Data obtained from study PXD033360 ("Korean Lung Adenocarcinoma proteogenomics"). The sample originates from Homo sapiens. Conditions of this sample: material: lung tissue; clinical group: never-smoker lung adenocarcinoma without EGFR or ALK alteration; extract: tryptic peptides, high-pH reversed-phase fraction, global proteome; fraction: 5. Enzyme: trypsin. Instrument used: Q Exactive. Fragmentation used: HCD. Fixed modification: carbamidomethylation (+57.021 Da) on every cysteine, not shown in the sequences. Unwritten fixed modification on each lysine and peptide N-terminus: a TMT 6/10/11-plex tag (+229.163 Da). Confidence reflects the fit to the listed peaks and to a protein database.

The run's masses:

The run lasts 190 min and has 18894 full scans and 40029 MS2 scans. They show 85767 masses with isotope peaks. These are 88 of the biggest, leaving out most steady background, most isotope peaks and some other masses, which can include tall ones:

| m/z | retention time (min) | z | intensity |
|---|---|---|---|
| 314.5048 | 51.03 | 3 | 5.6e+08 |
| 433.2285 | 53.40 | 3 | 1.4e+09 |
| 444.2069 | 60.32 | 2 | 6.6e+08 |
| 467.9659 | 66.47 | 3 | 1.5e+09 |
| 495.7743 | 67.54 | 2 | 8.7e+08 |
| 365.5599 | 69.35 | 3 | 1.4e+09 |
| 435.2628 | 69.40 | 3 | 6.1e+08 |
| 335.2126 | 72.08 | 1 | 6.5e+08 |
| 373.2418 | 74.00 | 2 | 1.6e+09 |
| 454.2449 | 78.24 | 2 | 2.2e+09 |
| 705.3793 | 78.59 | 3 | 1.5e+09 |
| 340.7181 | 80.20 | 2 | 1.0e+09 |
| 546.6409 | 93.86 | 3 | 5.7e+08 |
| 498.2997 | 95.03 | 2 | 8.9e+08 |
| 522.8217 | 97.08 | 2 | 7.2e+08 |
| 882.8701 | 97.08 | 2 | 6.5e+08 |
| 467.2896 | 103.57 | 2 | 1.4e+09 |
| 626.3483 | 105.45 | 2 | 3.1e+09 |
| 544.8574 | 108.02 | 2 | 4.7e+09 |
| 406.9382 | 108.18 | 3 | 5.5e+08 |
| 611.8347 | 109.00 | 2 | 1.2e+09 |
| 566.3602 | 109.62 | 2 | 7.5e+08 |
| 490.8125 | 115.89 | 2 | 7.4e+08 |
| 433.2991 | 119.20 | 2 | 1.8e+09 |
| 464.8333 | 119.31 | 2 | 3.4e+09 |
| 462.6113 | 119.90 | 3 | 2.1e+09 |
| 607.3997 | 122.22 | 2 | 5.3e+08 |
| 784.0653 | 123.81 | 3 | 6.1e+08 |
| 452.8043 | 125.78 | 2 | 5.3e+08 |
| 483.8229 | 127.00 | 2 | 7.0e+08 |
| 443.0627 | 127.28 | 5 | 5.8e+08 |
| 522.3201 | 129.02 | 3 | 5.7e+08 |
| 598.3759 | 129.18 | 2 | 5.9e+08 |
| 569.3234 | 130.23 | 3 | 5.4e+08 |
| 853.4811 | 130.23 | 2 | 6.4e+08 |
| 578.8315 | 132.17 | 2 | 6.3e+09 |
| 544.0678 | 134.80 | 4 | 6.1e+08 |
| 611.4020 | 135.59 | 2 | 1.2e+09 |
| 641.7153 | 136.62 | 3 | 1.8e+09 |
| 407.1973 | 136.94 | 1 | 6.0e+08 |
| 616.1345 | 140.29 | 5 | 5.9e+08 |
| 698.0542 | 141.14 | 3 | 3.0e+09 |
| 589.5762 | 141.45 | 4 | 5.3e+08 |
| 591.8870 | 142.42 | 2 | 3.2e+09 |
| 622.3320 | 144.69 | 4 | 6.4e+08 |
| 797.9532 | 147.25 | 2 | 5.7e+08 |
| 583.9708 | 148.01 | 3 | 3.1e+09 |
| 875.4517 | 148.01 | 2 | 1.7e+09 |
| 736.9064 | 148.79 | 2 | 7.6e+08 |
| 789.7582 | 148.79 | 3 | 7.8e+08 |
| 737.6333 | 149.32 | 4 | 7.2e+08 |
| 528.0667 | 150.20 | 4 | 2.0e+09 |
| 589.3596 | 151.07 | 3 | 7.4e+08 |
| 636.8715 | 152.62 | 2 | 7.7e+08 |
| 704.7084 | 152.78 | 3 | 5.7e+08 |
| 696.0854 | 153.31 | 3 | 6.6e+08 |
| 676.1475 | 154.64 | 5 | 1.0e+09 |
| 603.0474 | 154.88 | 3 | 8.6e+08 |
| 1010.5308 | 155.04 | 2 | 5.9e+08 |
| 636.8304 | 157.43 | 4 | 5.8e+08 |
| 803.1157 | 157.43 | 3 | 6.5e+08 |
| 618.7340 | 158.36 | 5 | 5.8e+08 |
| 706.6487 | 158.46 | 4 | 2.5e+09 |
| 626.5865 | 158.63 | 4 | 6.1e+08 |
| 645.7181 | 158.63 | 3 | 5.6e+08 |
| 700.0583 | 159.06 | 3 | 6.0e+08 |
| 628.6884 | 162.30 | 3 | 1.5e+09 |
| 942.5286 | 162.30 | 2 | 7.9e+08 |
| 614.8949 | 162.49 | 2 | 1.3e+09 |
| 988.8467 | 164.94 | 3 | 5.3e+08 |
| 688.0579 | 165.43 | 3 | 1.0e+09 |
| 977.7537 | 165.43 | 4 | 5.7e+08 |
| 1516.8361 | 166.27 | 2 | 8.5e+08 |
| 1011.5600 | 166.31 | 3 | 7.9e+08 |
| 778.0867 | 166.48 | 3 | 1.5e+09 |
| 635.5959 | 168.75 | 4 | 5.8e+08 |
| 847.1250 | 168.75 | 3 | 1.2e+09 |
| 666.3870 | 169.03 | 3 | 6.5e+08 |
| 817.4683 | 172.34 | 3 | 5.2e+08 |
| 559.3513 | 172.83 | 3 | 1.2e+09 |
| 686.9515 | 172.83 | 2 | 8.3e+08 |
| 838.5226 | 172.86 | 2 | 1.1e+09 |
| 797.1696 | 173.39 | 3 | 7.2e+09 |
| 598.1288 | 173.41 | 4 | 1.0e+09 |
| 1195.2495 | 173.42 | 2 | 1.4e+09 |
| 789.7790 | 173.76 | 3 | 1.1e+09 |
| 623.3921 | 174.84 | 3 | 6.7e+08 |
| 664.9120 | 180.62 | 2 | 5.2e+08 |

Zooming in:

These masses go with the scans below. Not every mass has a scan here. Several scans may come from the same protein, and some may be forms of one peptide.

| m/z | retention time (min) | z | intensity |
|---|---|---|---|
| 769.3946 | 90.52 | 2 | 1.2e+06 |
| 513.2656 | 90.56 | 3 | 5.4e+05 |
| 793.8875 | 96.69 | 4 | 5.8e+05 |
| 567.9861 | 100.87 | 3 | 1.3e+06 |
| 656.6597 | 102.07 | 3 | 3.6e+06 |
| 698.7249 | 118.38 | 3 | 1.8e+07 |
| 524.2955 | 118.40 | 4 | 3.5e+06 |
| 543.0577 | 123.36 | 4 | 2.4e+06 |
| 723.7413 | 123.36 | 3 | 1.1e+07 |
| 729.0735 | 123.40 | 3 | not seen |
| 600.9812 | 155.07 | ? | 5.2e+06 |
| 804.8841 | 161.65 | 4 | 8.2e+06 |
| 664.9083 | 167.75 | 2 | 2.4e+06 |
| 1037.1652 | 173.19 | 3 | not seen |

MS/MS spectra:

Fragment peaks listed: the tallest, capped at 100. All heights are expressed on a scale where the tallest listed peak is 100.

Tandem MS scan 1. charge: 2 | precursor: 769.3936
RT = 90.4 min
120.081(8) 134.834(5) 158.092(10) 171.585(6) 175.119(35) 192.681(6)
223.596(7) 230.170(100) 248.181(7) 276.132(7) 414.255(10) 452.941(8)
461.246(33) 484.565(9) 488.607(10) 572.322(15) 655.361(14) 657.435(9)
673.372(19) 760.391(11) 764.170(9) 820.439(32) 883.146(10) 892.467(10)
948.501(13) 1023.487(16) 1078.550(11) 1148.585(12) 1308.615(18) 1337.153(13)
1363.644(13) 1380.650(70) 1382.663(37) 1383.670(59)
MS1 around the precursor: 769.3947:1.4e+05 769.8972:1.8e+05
Possible sequences:
1) PSTGTFQEAQSR: 99%
Protein: Talin-1 (TLN1, Q9Y490)
Peak annotations: y1 +R at 175.119 | y4 +AQS at 461.246 | y9 at 1023.487 | b2 +PS at 414.255 | b4 +TG at 572.322 | b5 +T at 673.372 | b6 +F at 820.439 | b7 +Q at 948.501 | b9 +EA at 1148.585 | y1-NH3 at 158.092 | b5-H2O at 655.361 | prec-H2O^2 at 760.391 | imm F at 120.081 | intact tag at 230.170

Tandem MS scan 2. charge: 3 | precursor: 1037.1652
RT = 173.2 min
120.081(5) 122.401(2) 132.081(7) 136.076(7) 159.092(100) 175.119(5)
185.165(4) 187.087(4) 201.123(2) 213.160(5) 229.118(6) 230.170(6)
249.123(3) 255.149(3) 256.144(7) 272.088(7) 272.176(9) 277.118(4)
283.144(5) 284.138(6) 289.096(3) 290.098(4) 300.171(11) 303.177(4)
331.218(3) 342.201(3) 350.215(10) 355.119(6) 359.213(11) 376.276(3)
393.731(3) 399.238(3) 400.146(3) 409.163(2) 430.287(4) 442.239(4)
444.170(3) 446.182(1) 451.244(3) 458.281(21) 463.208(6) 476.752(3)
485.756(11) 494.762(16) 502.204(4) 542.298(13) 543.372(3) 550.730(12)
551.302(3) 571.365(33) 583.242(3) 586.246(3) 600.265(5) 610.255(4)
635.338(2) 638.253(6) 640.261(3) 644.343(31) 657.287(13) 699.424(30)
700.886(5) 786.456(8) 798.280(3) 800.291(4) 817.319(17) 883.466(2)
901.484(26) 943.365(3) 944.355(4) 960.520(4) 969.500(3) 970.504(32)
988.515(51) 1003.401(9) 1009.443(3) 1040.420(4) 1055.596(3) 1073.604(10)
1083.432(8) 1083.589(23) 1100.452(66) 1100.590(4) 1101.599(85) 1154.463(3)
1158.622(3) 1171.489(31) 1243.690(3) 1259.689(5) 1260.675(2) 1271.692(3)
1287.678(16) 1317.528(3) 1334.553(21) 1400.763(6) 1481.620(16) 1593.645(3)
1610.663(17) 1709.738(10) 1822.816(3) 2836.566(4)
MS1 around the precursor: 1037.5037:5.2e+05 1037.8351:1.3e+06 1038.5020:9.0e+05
Possible sequences:
1) EVIQSDSLWLVEFYAPWCGHCQR: 99%
Protein: Protein disulfide-isomerase A6 (PDIA6, Q15084)
Peak annotations: y1 +R at 175.119 | y2 +Q at 303.177 | y3 +C at 463.208 | y4 +H at 600.265 | y5 +G at 657.287 | y6 +C at 817.319 | y6^2 at 409.163 | y7 +W at 1003.401 | y7^2 at 502.204 | y8 +P at 1100.452 | y8^2 at 550.730 | y9 +A at 1171.489 | y9^2 at 586.246 | y10 +Y at 1334.553 | y11 +F at 1481.620 | y12 +E at 1610.663 | y13 +V at 1709.738 | y14 +L at 1822.816 | b1 +E at 359.213 | b2 +V at 458.281 | b3 +I at 571.365 | b4 +Q at 699.424 | b5 +S at 786.456 | b6 +D at 901.484 | b7 +S at 988.515 | b8 +L at 1101.599 | b9 +W at 1287.678 | b10 +L at 1400.763 | y3-NH3 at 446.182 | y4-NH3 at 583.242 | y5-NH3 at 640.261 | y6-NH3 at 800.291 | y8-NH3 at 1083.432 | y9-NH3 at 1154.463 | y10-NH3 at 1317.528 | y12-NH3 at 1593.645 | b6-H2O at 883.466 | b7-H2O at 970.504 | b8-H2O at 1083.589 | a1 at 331.218 | a2 at 430.287 | a3 at 543.372 | a7 at 960.520 | a8 at 1073.604 | a9 at 1259.689 | internal VI-CO at 185.165 | internal SL at 201.123 | internal VI at 213.160 | internal VE at 229.118 | internal EF-CO at 249.123 | internal PW-CO at 256.144 | internal SDS-H2O at 272.088 | internal LW-CO at 272.176 | internal EF at 277.118 | internal PW at 284.138 | internal CQ at 289.096 | internal SDS at 290.098 | internal LW at 300.171 | internal LVE at 342.201 | internal CGH at 355.119 | internal WLV at 399.238 | internal PWC at 444.170 | internal PWCGH at 638.253 | internal PWCGHC at 798.280 | imm F at 120.081 | imm Y at 136.076 | imm W at 159.092 | intact tag at 230.170

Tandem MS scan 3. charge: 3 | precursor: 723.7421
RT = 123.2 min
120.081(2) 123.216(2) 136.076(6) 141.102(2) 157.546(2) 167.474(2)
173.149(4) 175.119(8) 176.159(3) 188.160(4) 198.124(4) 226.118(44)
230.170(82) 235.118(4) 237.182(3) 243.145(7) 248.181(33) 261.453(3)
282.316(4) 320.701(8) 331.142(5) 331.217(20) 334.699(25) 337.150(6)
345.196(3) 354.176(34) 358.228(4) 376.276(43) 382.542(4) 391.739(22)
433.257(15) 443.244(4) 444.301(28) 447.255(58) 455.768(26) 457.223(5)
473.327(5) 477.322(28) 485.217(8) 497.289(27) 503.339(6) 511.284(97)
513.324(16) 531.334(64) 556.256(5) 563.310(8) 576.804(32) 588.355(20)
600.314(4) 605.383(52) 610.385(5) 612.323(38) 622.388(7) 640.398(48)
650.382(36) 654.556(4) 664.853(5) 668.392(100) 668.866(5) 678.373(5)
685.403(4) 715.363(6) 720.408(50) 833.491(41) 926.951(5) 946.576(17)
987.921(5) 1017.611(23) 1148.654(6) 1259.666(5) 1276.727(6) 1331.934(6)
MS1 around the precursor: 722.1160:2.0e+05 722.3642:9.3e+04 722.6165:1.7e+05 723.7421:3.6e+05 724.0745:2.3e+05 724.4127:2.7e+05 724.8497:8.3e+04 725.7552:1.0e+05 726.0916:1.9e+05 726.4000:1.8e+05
Possible sequences:
1) TLSHPQQMALLDQTK: 99%
Protein: Talin-1 (TLN1, Q9Y490)
Peak annotations: y1 +K at 376.276 | y2 +T at 477.322 | y3 +Q at 605.383 | y4 +D at 720.408 | y5 +L at 833.491 | y6 +L at 946.576 | y7 +A at 1017.611 | y8 +M at 1148.654 | b1 +T at 331.217 | b2 +L at 444.301 | b3 +S at 531.334 | b4 +H at 668.392 | b4^2 at 334.699 | b6^2 +PQ at 447.255 | b7^2 +Q at 511.284 | b8^2 +M at 576.804 | b9^2 +A at 612.323 | b10^2 +L at 668.866 | y3-NH3 at 588.355 | b3-H2O at 513.324 | b4-H2O at 650.382 | a3 at 503.339 | a4 at 640.398 | internal PQ-CO at 198.124 | internal PQ at 226.118 | internal HP at 235.118 | internal QMA at 331.142 | internal PQQ at 354.176 | internal PQQM at 485.217 | internal PQQMA at 556.256 | intact tag at 230.170

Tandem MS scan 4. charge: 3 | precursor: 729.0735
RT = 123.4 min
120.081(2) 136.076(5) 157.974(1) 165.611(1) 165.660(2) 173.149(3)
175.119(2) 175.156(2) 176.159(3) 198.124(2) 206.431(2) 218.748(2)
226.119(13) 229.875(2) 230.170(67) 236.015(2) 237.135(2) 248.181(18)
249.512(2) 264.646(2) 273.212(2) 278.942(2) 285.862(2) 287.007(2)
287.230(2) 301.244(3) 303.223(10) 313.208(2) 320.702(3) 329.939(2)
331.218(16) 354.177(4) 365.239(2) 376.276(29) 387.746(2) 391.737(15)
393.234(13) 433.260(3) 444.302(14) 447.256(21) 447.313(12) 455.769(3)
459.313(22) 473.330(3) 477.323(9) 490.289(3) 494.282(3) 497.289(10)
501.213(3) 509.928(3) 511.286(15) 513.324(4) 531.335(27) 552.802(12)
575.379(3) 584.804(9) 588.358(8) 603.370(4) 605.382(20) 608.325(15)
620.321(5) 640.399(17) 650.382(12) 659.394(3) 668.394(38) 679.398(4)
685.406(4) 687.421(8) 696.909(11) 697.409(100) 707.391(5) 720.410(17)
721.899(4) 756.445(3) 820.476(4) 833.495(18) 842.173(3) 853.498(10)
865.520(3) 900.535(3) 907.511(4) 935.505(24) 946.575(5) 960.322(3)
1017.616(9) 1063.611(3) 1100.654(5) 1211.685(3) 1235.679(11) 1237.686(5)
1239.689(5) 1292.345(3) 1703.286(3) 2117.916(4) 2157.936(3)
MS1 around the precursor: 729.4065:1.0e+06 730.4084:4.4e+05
Relative to scan 3, the neutral mass is about 15.99 Da heavier. Recurring here: that scan's b7^2, y1, y2, y3, y4, y5, y6 and y7. Moved by the same mass, divided by the ion's charge: scan 3's b8^2 to 584.804, b9^2 to 620.321.
Possible sequences:
1) TLSHPQQM[Oxidation]ALLDQTK: 99%
Protein: Talin-1 (TLN1, Q9Y490)
Peak annotations: y1 +K at 376.276 | y2 +T at 477.323 | y3 +Q at 605.382 | y4 +D at 720.410 | y5 +L at 833.495 | y6 +L at 946.575 | y7 +A at 1017.616 | b1 +T at 331.218 | b2 +L at 444.302 | b3 +S at 531.335 | b4 +H at 668.394 | b6^2 +PQ at 447.256 | b7^2 +Q at 511.286 | b8^2 +M[Oxidation] at 584.804 | b9^2 +A at 620.321 | y2-H2O at 459.313 | y3-NH3 at 588.358 | y8-CH4SO at 1100.654 | b3-H2O at 513.324 | b4-H2O at 650.382 | a1 at 303.223 | a4 at 640.399 | internal PQQ at 354.177 | internal PQQM[Oxidation] at 501.213 | intact tag at 230.170

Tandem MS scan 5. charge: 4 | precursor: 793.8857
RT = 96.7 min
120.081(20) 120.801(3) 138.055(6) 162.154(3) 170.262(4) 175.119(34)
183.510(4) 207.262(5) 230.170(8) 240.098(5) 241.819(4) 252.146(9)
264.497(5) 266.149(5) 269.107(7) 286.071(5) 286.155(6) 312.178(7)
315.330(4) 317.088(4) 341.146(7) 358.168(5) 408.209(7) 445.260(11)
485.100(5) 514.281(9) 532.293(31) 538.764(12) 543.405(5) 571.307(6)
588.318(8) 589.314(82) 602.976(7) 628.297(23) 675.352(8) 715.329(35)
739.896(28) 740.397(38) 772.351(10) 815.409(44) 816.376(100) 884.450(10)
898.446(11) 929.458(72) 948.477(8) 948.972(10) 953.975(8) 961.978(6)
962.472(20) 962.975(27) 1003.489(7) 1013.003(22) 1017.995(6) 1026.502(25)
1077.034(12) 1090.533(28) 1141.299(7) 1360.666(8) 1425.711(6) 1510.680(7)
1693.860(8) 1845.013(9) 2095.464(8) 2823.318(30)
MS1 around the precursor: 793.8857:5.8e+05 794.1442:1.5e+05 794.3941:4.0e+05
Possible sequences:
1) SGASGPENFQVGSM[Oxidation]PPAQQQITSGQMHR: 90%
Protein: Talin-1 (TLN1, Q9Y490)
Peak annotations: y1 +R at 175.119 | y2 +H at 312.178 | y5 +GQM at 628.297 | y6 +S at 715.329 | y6^2 at 358.168 | y7 +T at 816.376 | b3 +SGA at 445.260 | b4 +S at 532.293 | b5 +G at 589.314 | b7 +PE at 815.409 | b8 +N at 929.458 | b12 at 1360.666 | b4-H2O at 514.281 | b5-H2O at 571.307 | internal PPA at 266.149 | internal MH at 269.107 | internal PEN at 341.146 | imm F at 120.081 | intact tag at 230.170

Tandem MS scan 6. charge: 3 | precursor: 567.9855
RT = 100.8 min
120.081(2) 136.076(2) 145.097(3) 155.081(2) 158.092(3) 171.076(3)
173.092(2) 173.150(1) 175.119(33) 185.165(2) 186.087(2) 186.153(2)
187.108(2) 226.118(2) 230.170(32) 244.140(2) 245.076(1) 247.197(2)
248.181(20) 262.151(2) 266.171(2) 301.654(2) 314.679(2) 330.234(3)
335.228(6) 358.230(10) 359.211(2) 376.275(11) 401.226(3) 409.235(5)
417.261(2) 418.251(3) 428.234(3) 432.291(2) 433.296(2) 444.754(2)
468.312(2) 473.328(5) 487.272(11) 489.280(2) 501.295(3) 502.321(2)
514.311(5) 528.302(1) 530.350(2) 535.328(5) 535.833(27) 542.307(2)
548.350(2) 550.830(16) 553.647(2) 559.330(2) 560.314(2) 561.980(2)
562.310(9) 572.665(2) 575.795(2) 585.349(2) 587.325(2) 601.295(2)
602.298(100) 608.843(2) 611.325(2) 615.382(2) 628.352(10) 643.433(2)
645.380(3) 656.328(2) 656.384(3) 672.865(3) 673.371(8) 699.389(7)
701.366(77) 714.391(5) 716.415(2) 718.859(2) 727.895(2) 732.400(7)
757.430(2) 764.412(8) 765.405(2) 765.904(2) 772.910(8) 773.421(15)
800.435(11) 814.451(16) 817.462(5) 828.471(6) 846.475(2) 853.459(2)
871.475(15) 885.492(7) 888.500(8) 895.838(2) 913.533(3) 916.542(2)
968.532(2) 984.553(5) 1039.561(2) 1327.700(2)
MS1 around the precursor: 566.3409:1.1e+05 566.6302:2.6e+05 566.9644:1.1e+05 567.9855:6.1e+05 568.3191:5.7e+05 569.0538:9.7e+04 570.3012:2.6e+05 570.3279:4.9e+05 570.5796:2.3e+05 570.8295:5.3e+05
Possible sequences:
1) QEDVIATANLSRR: 99%
Protein: Talin-1 (TLN1, Q9Y490)
Peak annotations: y1 +R at 175.119 | y3 +SR at 418.251 | y4^2 +L at 266.171 | y5 +N at 645.380 | y6 +A at 716.415 | y7 +T at 817.462 | y7^2 at 409.235 | y8 +A at 888.500 | y8^2 at 444.754 | y9^2 +I at 501.295 | y10^2 +V at 550.830 | y12^2 +ED at 672.865 | b1 +Q at 358.230 | b2 +E at 487.272 | b3 +D at 602.298 | b4 +V at 701.366 | b5 +I at 814.451 | b6 +A at 885.492 | b12^2 at 764.412 | y1-NH3 at 158.092 | y3-NH3 at 401.226 | y4-NH3 at 514.311 | y5-NH3 at 628.352 | y5-NH3^2 at 314.679 | y6-NH3 at 699.389 | y7-NH3 at 800.435 | y8-NH3 at 871.475 | y9-NH3 at 984.553 | y12-NH3 at 1327.700 | b7-H2O at 968.532 | b8-H2O at 1039.561 | a1 at 330.234 | a4 at 673.371 | prec-H2O^3 at 561.980 | prec-NH3^3 at 562.310 | internal AT-CO at 145.097 | internal AT-H2O at 155.081 | internal AT at 173.092 | internal AN at 186.087 | internal SR at 244.140 | internal ED at 245.076 | intact tag at 230.170

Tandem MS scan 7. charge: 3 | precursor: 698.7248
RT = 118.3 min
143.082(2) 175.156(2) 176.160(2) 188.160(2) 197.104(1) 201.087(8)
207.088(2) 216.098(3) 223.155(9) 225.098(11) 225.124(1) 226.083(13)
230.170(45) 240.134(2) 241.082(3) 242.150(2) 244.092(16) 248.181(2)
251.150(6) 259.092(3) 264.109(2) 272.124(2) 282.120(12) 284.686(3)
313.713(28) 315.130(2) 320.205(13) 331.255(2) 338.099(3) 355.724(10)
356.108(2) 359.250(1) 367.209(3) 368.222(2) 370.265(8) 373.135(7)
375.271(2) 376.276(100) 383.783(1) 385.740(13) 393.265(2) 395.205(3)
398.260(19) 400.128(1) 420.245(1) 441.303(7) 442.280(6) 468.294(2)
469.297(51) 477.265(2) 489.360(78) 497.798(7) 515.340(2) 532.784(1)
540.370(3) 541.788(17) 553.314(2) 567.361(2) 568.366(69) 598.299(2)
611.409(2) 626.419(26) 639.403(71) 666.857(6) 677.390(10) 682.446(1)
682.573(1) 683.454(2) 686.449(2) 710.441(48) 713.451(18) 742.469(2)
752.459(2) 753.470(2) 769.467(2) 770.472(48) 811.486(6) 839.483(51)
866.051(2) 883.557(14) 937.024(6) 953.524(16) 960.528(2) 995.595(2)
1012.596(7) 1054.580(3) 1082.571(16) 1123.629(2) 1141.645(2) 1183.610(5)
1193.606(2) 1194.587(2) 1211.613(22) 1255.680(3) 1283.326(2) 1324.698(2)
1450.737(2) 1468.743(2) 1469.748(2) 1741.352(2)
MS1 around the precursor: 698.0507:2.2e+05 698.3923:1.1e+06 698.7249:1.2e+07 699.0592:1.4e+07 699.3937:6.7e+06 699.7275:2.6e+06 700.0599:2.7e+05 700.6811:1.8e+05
Possible sequences:
1) PAAVAAENEEIGSHIK: 99%
Protein: Talin-1 (TLN1, Q9Y490)
Peak annotations: y1 +K at 376.276 | y2 +I at 489.360 | y3 +H at 626.419 | y3^2 at 313.713 | y4 +S at 713.451 | y5 +G at 770.472 | y5^2 at 385.740 | y6 +I at 883.557 | y6^2 at 442.280 | y7 +E at 1012.596 | y8 +E at 1141.645 | y9 +N at 1255.680 | b2 +PA at 398.260 | b3 +A at 469.297 | b4 +V at 568.366 | b5 +A at 639.403 | b6 +A at 710.441 | b7 +E at 839.483 | b8 +N at 953.524 | b9 +E at 1082.571 | b10 +E at 1211.613 | b11 +I at 1324.698 | b13 +GS at 1468.743 | y1-NH3 at 359.250 | y5-H2O at 752.459 | y7-H2O^2 at 497.798 | y8-H2O at 1123.629 | b10-H2O at 1193.606 | b10-NH3 at 1194.587 | b13-H2O at 1450.737 | a2 at 370.265 | a3 at 441.303 | a4 at 540.370 | a5 at 611.409 | a6 at 682.446 | a7 at 811.486 | a9 at 1054.580 | a10 at 1183.610 | internal AA at 143.082 | internal SH-CO at 197.104 | internal AE at 201.087 | internal SH-H2O at 207.088 | internal EN-CO at 216.098 | internal HI-CO at 223.155 | internal SH at 225.098 | internal EN-H2O at 226.083 | internal EE-H2O at 241.082 | internal AAV at 242.150 | internal EN at 244.092 | internal HI at 251.150 | internal EE at 259.092 | internal GSH-H2O at 264.109 | internal AAE at 272.124 | internal GSH at 282.120 | internal AEN at 315.130 | internal ENE at 373.135 | internal IGSH at 395.205 | intact tag at 230.170 | b13 M+1 at 1469.748

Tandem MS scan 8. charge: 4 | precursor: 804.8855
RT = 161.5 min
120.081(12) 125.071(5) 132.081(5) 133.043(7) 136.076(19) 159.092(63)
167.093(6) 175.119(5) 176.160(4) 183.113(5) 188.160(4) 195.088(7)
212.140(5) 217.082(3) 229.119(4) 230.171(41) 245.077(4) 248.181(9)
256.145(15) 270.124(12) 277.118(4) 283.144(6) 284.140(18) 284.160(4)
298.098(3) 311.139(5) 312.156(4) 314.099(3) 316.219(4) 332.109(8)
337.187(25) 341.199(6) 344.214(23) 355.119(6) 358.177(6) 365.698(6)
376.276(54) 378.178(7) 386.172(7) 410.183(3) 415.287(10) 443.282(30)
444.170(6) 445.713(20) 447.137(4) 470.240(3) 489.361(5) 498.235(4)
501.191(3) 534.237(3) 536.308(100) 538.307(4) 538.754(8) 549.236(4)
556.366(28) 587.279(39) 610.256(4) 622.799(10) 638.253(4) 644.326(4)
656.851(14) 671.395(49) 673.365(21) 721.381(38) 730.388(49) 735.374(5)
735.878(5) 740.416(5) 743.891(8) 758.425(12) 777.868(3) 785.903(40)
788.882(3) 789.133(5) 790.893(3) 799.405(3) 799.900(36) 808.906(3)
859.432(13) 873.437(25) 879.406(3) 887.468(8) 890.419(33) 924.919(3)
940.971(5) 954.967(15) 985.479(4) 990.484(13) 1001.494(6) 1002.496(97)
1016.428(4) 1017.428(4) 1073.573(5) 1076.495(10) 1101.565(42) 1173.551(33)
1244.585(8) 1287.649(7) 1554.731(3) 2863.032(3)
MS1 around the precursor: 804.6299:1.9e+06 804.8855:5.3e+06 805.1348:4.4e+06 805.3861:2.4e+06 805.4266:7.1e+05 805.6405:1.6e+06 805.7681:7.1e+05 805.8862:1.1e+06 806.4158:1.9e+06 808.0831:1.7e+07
Possible sequences:
1) NVLDSEDVWM[Oxidation]VEFYAPWCGHCK: 90%
Protein: Protein disulfide-isomerase A6 (PDIA6, Q15084)
Peak annotations: y1 +K at 376.276 | y2 +C at 536.308 | y3 +H at 673.365 | y3^2 at 337.187 | y4 +G at 730.388 | y4^2 at 365.698 | y5 +C at 890.419 | y5^2 at 445.713 | y6 +W at 1076.495 | y6^2 at 538.754 | y7 +P at 1173.551 | y7^2 at 587.279 | y8 +A at 1244.585 | y8^2 at 622.799 | y10 +FY at 1554.731 | y10^2 at 777.868 | b1 +N at 344.214 | b2 +V at 443.282 | b3 +L at 556.366 | b4 +D at 671.395 | b5 +S at 758.425 | b6 +E at 887.468 | b7 +D at 1002.496 | b8 +V at 1101.565 | b9 +W at 1287.649 | b5-H2O at 740.416 | a1 at 316.219 | a2 at 415.287 | a8 at 1073.573 | prec-CH4SO^4 at 788.882 | internal GH-CO at 167.093 | internal GH at 195.088 | internal SE at 217.082 | internal LD at 229.119 | internal ED at 245.077 | internal PW-CO at 256.145 | internal EF at 277.118 | internal FY-CO at 283.144 | internal PW at 284.140 | internal HC at 298.098 | internal FY at 311.139 | internal DSE-H2O at 314.099 | internal DSE at 332.109 | internal CGH at 355.119 | internal PWC at 444.170 | internal DSED at 447.137 | internal PWCG at 501.191 | internal PWCGH at 638.253 | imm F at 120.081 | imm C(cam) at 133.043 | imm Y at 136.076 | imm W at 159.092 | intact tag at 230.171 | prec-CH4SO^4 M+1 at 789.133

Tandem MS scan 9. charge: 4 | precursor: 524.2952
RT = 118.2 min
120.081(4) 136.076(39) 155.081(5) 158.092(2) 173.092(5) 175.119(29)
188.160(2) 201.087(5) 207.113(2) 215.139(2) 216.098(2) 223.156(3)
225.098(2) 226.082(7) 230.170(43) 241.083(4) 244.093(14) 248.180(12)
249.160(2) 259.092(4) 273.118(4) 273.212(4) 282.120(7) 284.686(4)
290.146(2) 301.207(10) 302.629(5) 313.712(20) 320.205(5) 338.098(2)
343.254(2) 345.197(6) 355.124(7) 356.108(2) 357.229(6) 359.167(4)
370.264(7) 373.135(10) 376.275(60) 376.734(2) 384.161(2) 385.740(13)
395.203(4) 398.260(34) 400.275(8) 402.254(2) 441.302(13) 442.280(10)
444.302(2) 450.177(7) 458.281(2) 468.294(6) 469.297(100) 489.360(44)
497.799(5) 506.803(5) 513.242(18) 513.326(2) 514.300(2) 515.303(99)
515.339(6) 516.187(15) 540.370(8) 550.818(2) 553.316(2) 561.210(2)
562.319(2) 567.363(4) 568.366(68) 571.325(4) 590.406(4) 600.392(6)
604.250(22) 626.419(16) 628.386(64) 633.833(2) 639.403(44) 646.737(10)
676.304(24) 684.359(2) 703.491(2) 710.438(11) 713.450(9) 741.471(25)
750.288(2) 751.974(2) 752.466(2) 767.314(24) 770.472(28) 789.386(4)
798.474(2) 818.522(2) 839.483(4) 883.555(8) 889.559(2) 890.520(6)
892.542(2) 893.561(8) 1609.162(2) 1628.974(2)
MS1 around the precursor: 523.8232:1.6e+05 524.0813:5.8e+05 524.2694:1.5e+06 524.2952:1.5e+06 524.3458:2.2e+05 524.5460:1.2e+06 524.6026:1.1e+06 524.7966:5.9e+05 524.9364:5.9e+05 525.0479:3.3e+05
Same neutral mass as scan 7, in a different charge state and at about the same time. Shared peaks include that scan's y2, y3, y3^2, y4, y5, y5^2, y6 and y6^2.
Possible sequences:
1) PAAVAAENEEIGSHIK: 98%
Protein: Talin-1 (TLN1, Q9Y490)
Peak annotations: y1 +K at 376.275 | y2 +I at 489.360 | y3 +H at 626.419 | y3^2 at 313.712 | y4 +S at 713.450 | y4^2 at 357.229 | y5 +G at 770.472 | y5^2 at 385.740 | y6 +I at 883.555 | y6^2 at 442.280 | y7^2 +E at 506.803 | y8^2 +E at 571.325 | b2 +PA at 398.260 | b3 +A at 469.297 | b4 +V at 568.366 | b5 +A at 639.403 | b6 +A at 710.438 | b7 +E at 839.483 | y5-H2O at 752.466 | y5-H2O^2 at 376.734 | y7-H2O^2 at 497.799 | y8-H2O^2 at 562.319 | y10-NH3^2 at 684.359 | a2 at 370.264 | a3 at 441.302 | a4 at 540.370 | internal AE-CO at 173.092 | internal AE at 201.087 | internal EN-CO at 216.098 | internal SH at 225.098 | internal EN-H2O at 226.082 | internal EE-H2O at 241.083 | internal EN at 244.093 | internal EE at 259.092 | internal GSH at 282.120 | internal ENE-H2O at 355.124 | internal ENE at 373.135 | internal IGSH at 395.203 | intact tag at 230.170

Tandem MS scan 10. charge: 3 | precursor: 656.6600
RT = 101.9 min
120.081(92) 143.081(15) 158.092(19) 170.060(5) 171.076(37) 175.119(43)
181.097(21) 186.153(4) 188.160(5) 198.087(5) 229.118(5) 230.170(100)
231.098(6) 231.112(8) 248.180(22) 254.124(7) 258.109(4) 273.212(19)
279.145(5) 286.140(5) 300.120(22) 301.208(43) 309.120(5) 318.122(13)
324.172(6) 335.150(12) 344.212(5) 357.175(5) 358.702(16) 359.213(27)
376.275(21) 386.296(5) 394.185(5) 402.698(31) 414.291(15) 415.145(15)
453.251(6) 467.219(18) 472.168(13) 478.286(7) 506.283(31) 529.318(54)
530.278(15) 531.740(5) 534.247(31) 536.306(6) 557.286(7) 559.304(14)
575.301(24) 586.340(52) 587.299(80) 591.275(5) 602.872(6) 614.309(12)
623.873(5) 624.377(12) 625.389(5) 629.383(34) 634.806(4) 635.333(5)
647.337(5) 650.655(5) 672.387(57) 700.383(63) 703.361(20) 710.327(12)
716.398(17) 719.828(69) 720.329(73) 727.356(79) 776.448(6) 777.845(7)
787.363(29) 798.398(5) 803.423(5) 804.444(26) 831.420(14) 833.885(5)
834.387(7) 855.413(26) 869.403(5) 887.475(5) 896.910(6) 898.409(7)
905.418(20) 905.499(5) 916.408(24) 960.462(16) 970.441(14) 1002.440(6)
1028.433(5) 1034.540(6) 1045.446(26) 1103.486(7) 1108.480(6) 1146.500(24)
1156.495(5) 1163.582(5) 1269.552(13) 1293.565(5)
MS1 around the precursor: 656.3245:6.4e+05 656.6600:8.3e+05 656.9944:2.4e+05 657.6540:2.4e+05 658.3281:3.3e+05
Possible sequences:
1) ALDGAFTEENRAQCR via the M+1 peak: 99%
Protein: Talin-1 (TLN1, Q9Y490)
Peak annotations: y1 +R at 175.119 | y2 +C at 335.150 | y4 +AQ at 534.247 | y6^2 +NR at 402.698 | y7^2 +E at 467.219 | y8^2 +E at 531.740 | y12^2 at 719.828 | y14^2 +LD at 833.885 | b1 +A at 301.208 | b2 +L at 414.291 | b3 +D at 529.318 | b4 +G at 586.340 | b6 +AF at 804.444 | b7 +T at 905.499 | b8 +E at 1034.540 | b9 +E at 1163.582 | y1-NH3 at 158.092 | y2-NH3 at 318.122 | y6-NH3 at 787.363 | y6-NH3^2 at 394.185 | y7-NH3 at 916.408 | y8-NH3 at 1045.446 | y9-NH3 at 1146.500 | y10-NH3 at 1293.565 | b7-H2O at 887.475 | a1 at 273.212 | a2 at 386.296 | a6 at 776.448 | prec-NH3^3 at 650.655 | internal LDG at 286.140 | internal LDGA at 357.175 | imm F at 120.081 | intact tag at 230.170 | y12^2 M+1 at 720.329 | y14^2 M+1 at 834.387

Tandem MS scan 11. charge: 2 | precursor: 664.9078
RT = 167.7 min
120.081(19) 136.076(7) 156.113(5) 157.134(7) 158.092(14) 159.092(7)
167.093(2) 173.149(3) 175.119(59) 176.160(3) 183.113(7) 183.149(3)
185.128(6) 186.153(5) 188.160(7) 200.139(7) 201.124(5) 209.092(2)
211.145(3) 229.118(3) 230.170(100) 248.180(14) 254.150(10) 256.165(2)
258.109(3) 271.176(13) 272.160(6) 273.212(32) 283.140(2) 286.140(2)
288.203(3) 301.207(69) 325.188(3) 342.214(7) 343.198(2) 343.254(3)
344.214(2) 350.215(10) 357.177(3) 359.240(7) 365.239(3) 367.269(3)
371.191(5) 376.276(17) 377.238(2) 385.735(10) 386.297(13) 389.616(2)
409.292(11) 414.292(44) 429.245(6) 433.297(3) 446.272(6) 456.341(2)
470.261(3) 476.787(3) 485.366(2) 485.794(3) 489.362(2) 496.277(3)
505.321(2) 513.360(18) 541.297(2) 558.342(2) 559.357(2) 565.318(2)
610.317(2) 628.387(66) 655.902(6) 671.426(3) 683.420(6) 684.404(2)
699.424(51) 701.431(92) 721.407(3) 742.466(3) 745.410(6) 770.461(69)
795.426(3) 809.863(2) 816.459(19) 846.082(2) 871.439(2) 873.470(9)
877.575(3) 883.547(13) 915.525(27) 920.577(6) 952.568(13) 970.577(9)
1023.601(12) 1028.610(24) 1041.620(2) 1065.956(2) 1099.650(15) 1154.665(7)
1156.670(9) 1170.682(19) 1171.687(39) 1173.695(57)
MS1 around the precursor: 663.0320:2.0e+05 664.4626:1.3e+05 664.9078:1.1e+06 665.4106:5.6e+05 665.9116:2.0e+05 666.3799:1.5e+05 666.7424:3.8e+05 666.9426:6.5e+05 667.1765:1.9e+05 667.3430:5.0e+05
Possible sequences:
1) AIVDAALSALR: 99%
Protein: Protein disulfide-isomerase A6 (PDIA6, Q15084)
Peak annotations: y1 +R at 175.119 | y2 +L at 288.203 | y3 +A at 359.240 | y4 +S at 446.272 | y5 +L at 559.357 | y7 +AA at 701.431 | y8 +D at 816.459 | y9 +V at 915.525 | y10 +I at 1028.610 | b1 +A at 301.207 | b2 +I at 414.292 | b3 +V at 513.360 | b4 +D at 628.387 | b5 +A at 699.424 | b6 +A at 770.461 | b7 +L at 883.547 | b8 +S at 970.577 | b9 +A at 1041.620 | y1-NH3 at 158.092 | y2-NH3 at 271.176 | y3-NH3 at 342.214 | y4-NH3 at 429.245 | y7-H2O at 683.420 | y7-NH3 at 684.404 | b8-H2O at 952.568 | b9-H2O at 1023.601 | a1 at 273.212 | a2 at 386.297 | a3 at 485.366 | a5 at 671.426 | a6 at 742.466 | prec-H2O^2 at 655.902 | internal AL-CO at 157.134 | internal LS-H2O at 183.113 | internal AL at 185.128 | internal LS at 201.124 | internal ALS-H2O at 254.150 | internal AAL at 256.165 | internal DAA at 258.109 | internal ALS at 272.160 | internal VDA at 286.140 | internal AALS at 343.198 | internal VDAA at 357.177 | internal DAAL at 371.191 | intact tag at 230.170

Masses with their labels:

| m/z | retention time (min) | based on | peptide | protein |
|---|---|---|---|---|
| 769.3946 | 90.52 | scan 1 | PSTGTFQEAQSR | TLN1 |
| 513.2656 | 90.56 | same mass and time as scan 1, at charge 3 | PSTGTFQEAQSR | TLN1 |
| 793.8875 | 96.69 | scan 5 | SGASGPENFQVGSM[Oxidation]PPAQQQITSGQMHR | TLN1 |
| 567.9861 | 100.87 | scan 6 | QEDVIATANLSRR | TLN1 |
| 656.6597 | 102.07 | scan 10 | ALDGAFTEENRAQCR via the M+1 peak | TLN1 |
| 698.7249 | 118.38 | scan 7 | PAAVAAENEEIGSHIK | TLN1 |
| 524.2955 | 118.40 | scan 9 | PAAVAAENEEIGSHIK | TLN1 |
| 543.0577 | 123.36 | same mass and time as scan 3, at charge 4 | TLSHPQQMALLDQTK | TLN1 |
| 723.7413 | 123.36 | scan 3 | TLSHPQQMALLDQTK | TLN1 |
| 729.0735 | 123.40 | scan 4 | TLSHPQQM[Oxidation]ALLDQTK | TLN1 |
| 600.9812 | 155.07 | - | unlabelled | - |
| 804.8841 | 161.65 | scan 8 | NVLDSEDVWM[Oxidation]VEFYAPWCGHCK | PDIA6 |
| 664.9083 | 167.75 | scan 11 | AIVDAALSALR | PDIA6 |
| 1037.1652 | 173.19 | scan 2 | EVIQSDSLWLVEFYAPWCGHCQR | PDIA6 |

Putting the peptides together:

- Scans 1, 3, 4, 5, 6, 7, 9 and 10: 6 peptides of Talin-1 (TLN1, Q9Y490). These scans cover residues 455-482, 1230-1241, 1545-1559, 1752-1766, 1902-1917 and 2198-2210 of its 2541 residues.
- Scans 2, 8 and 11: 3 peptides of Protein disulfide-isomerase A6 (PDIA6, Q15084). These scans cover residues 38-60, 122-132 and 173-194 of its 440 residues.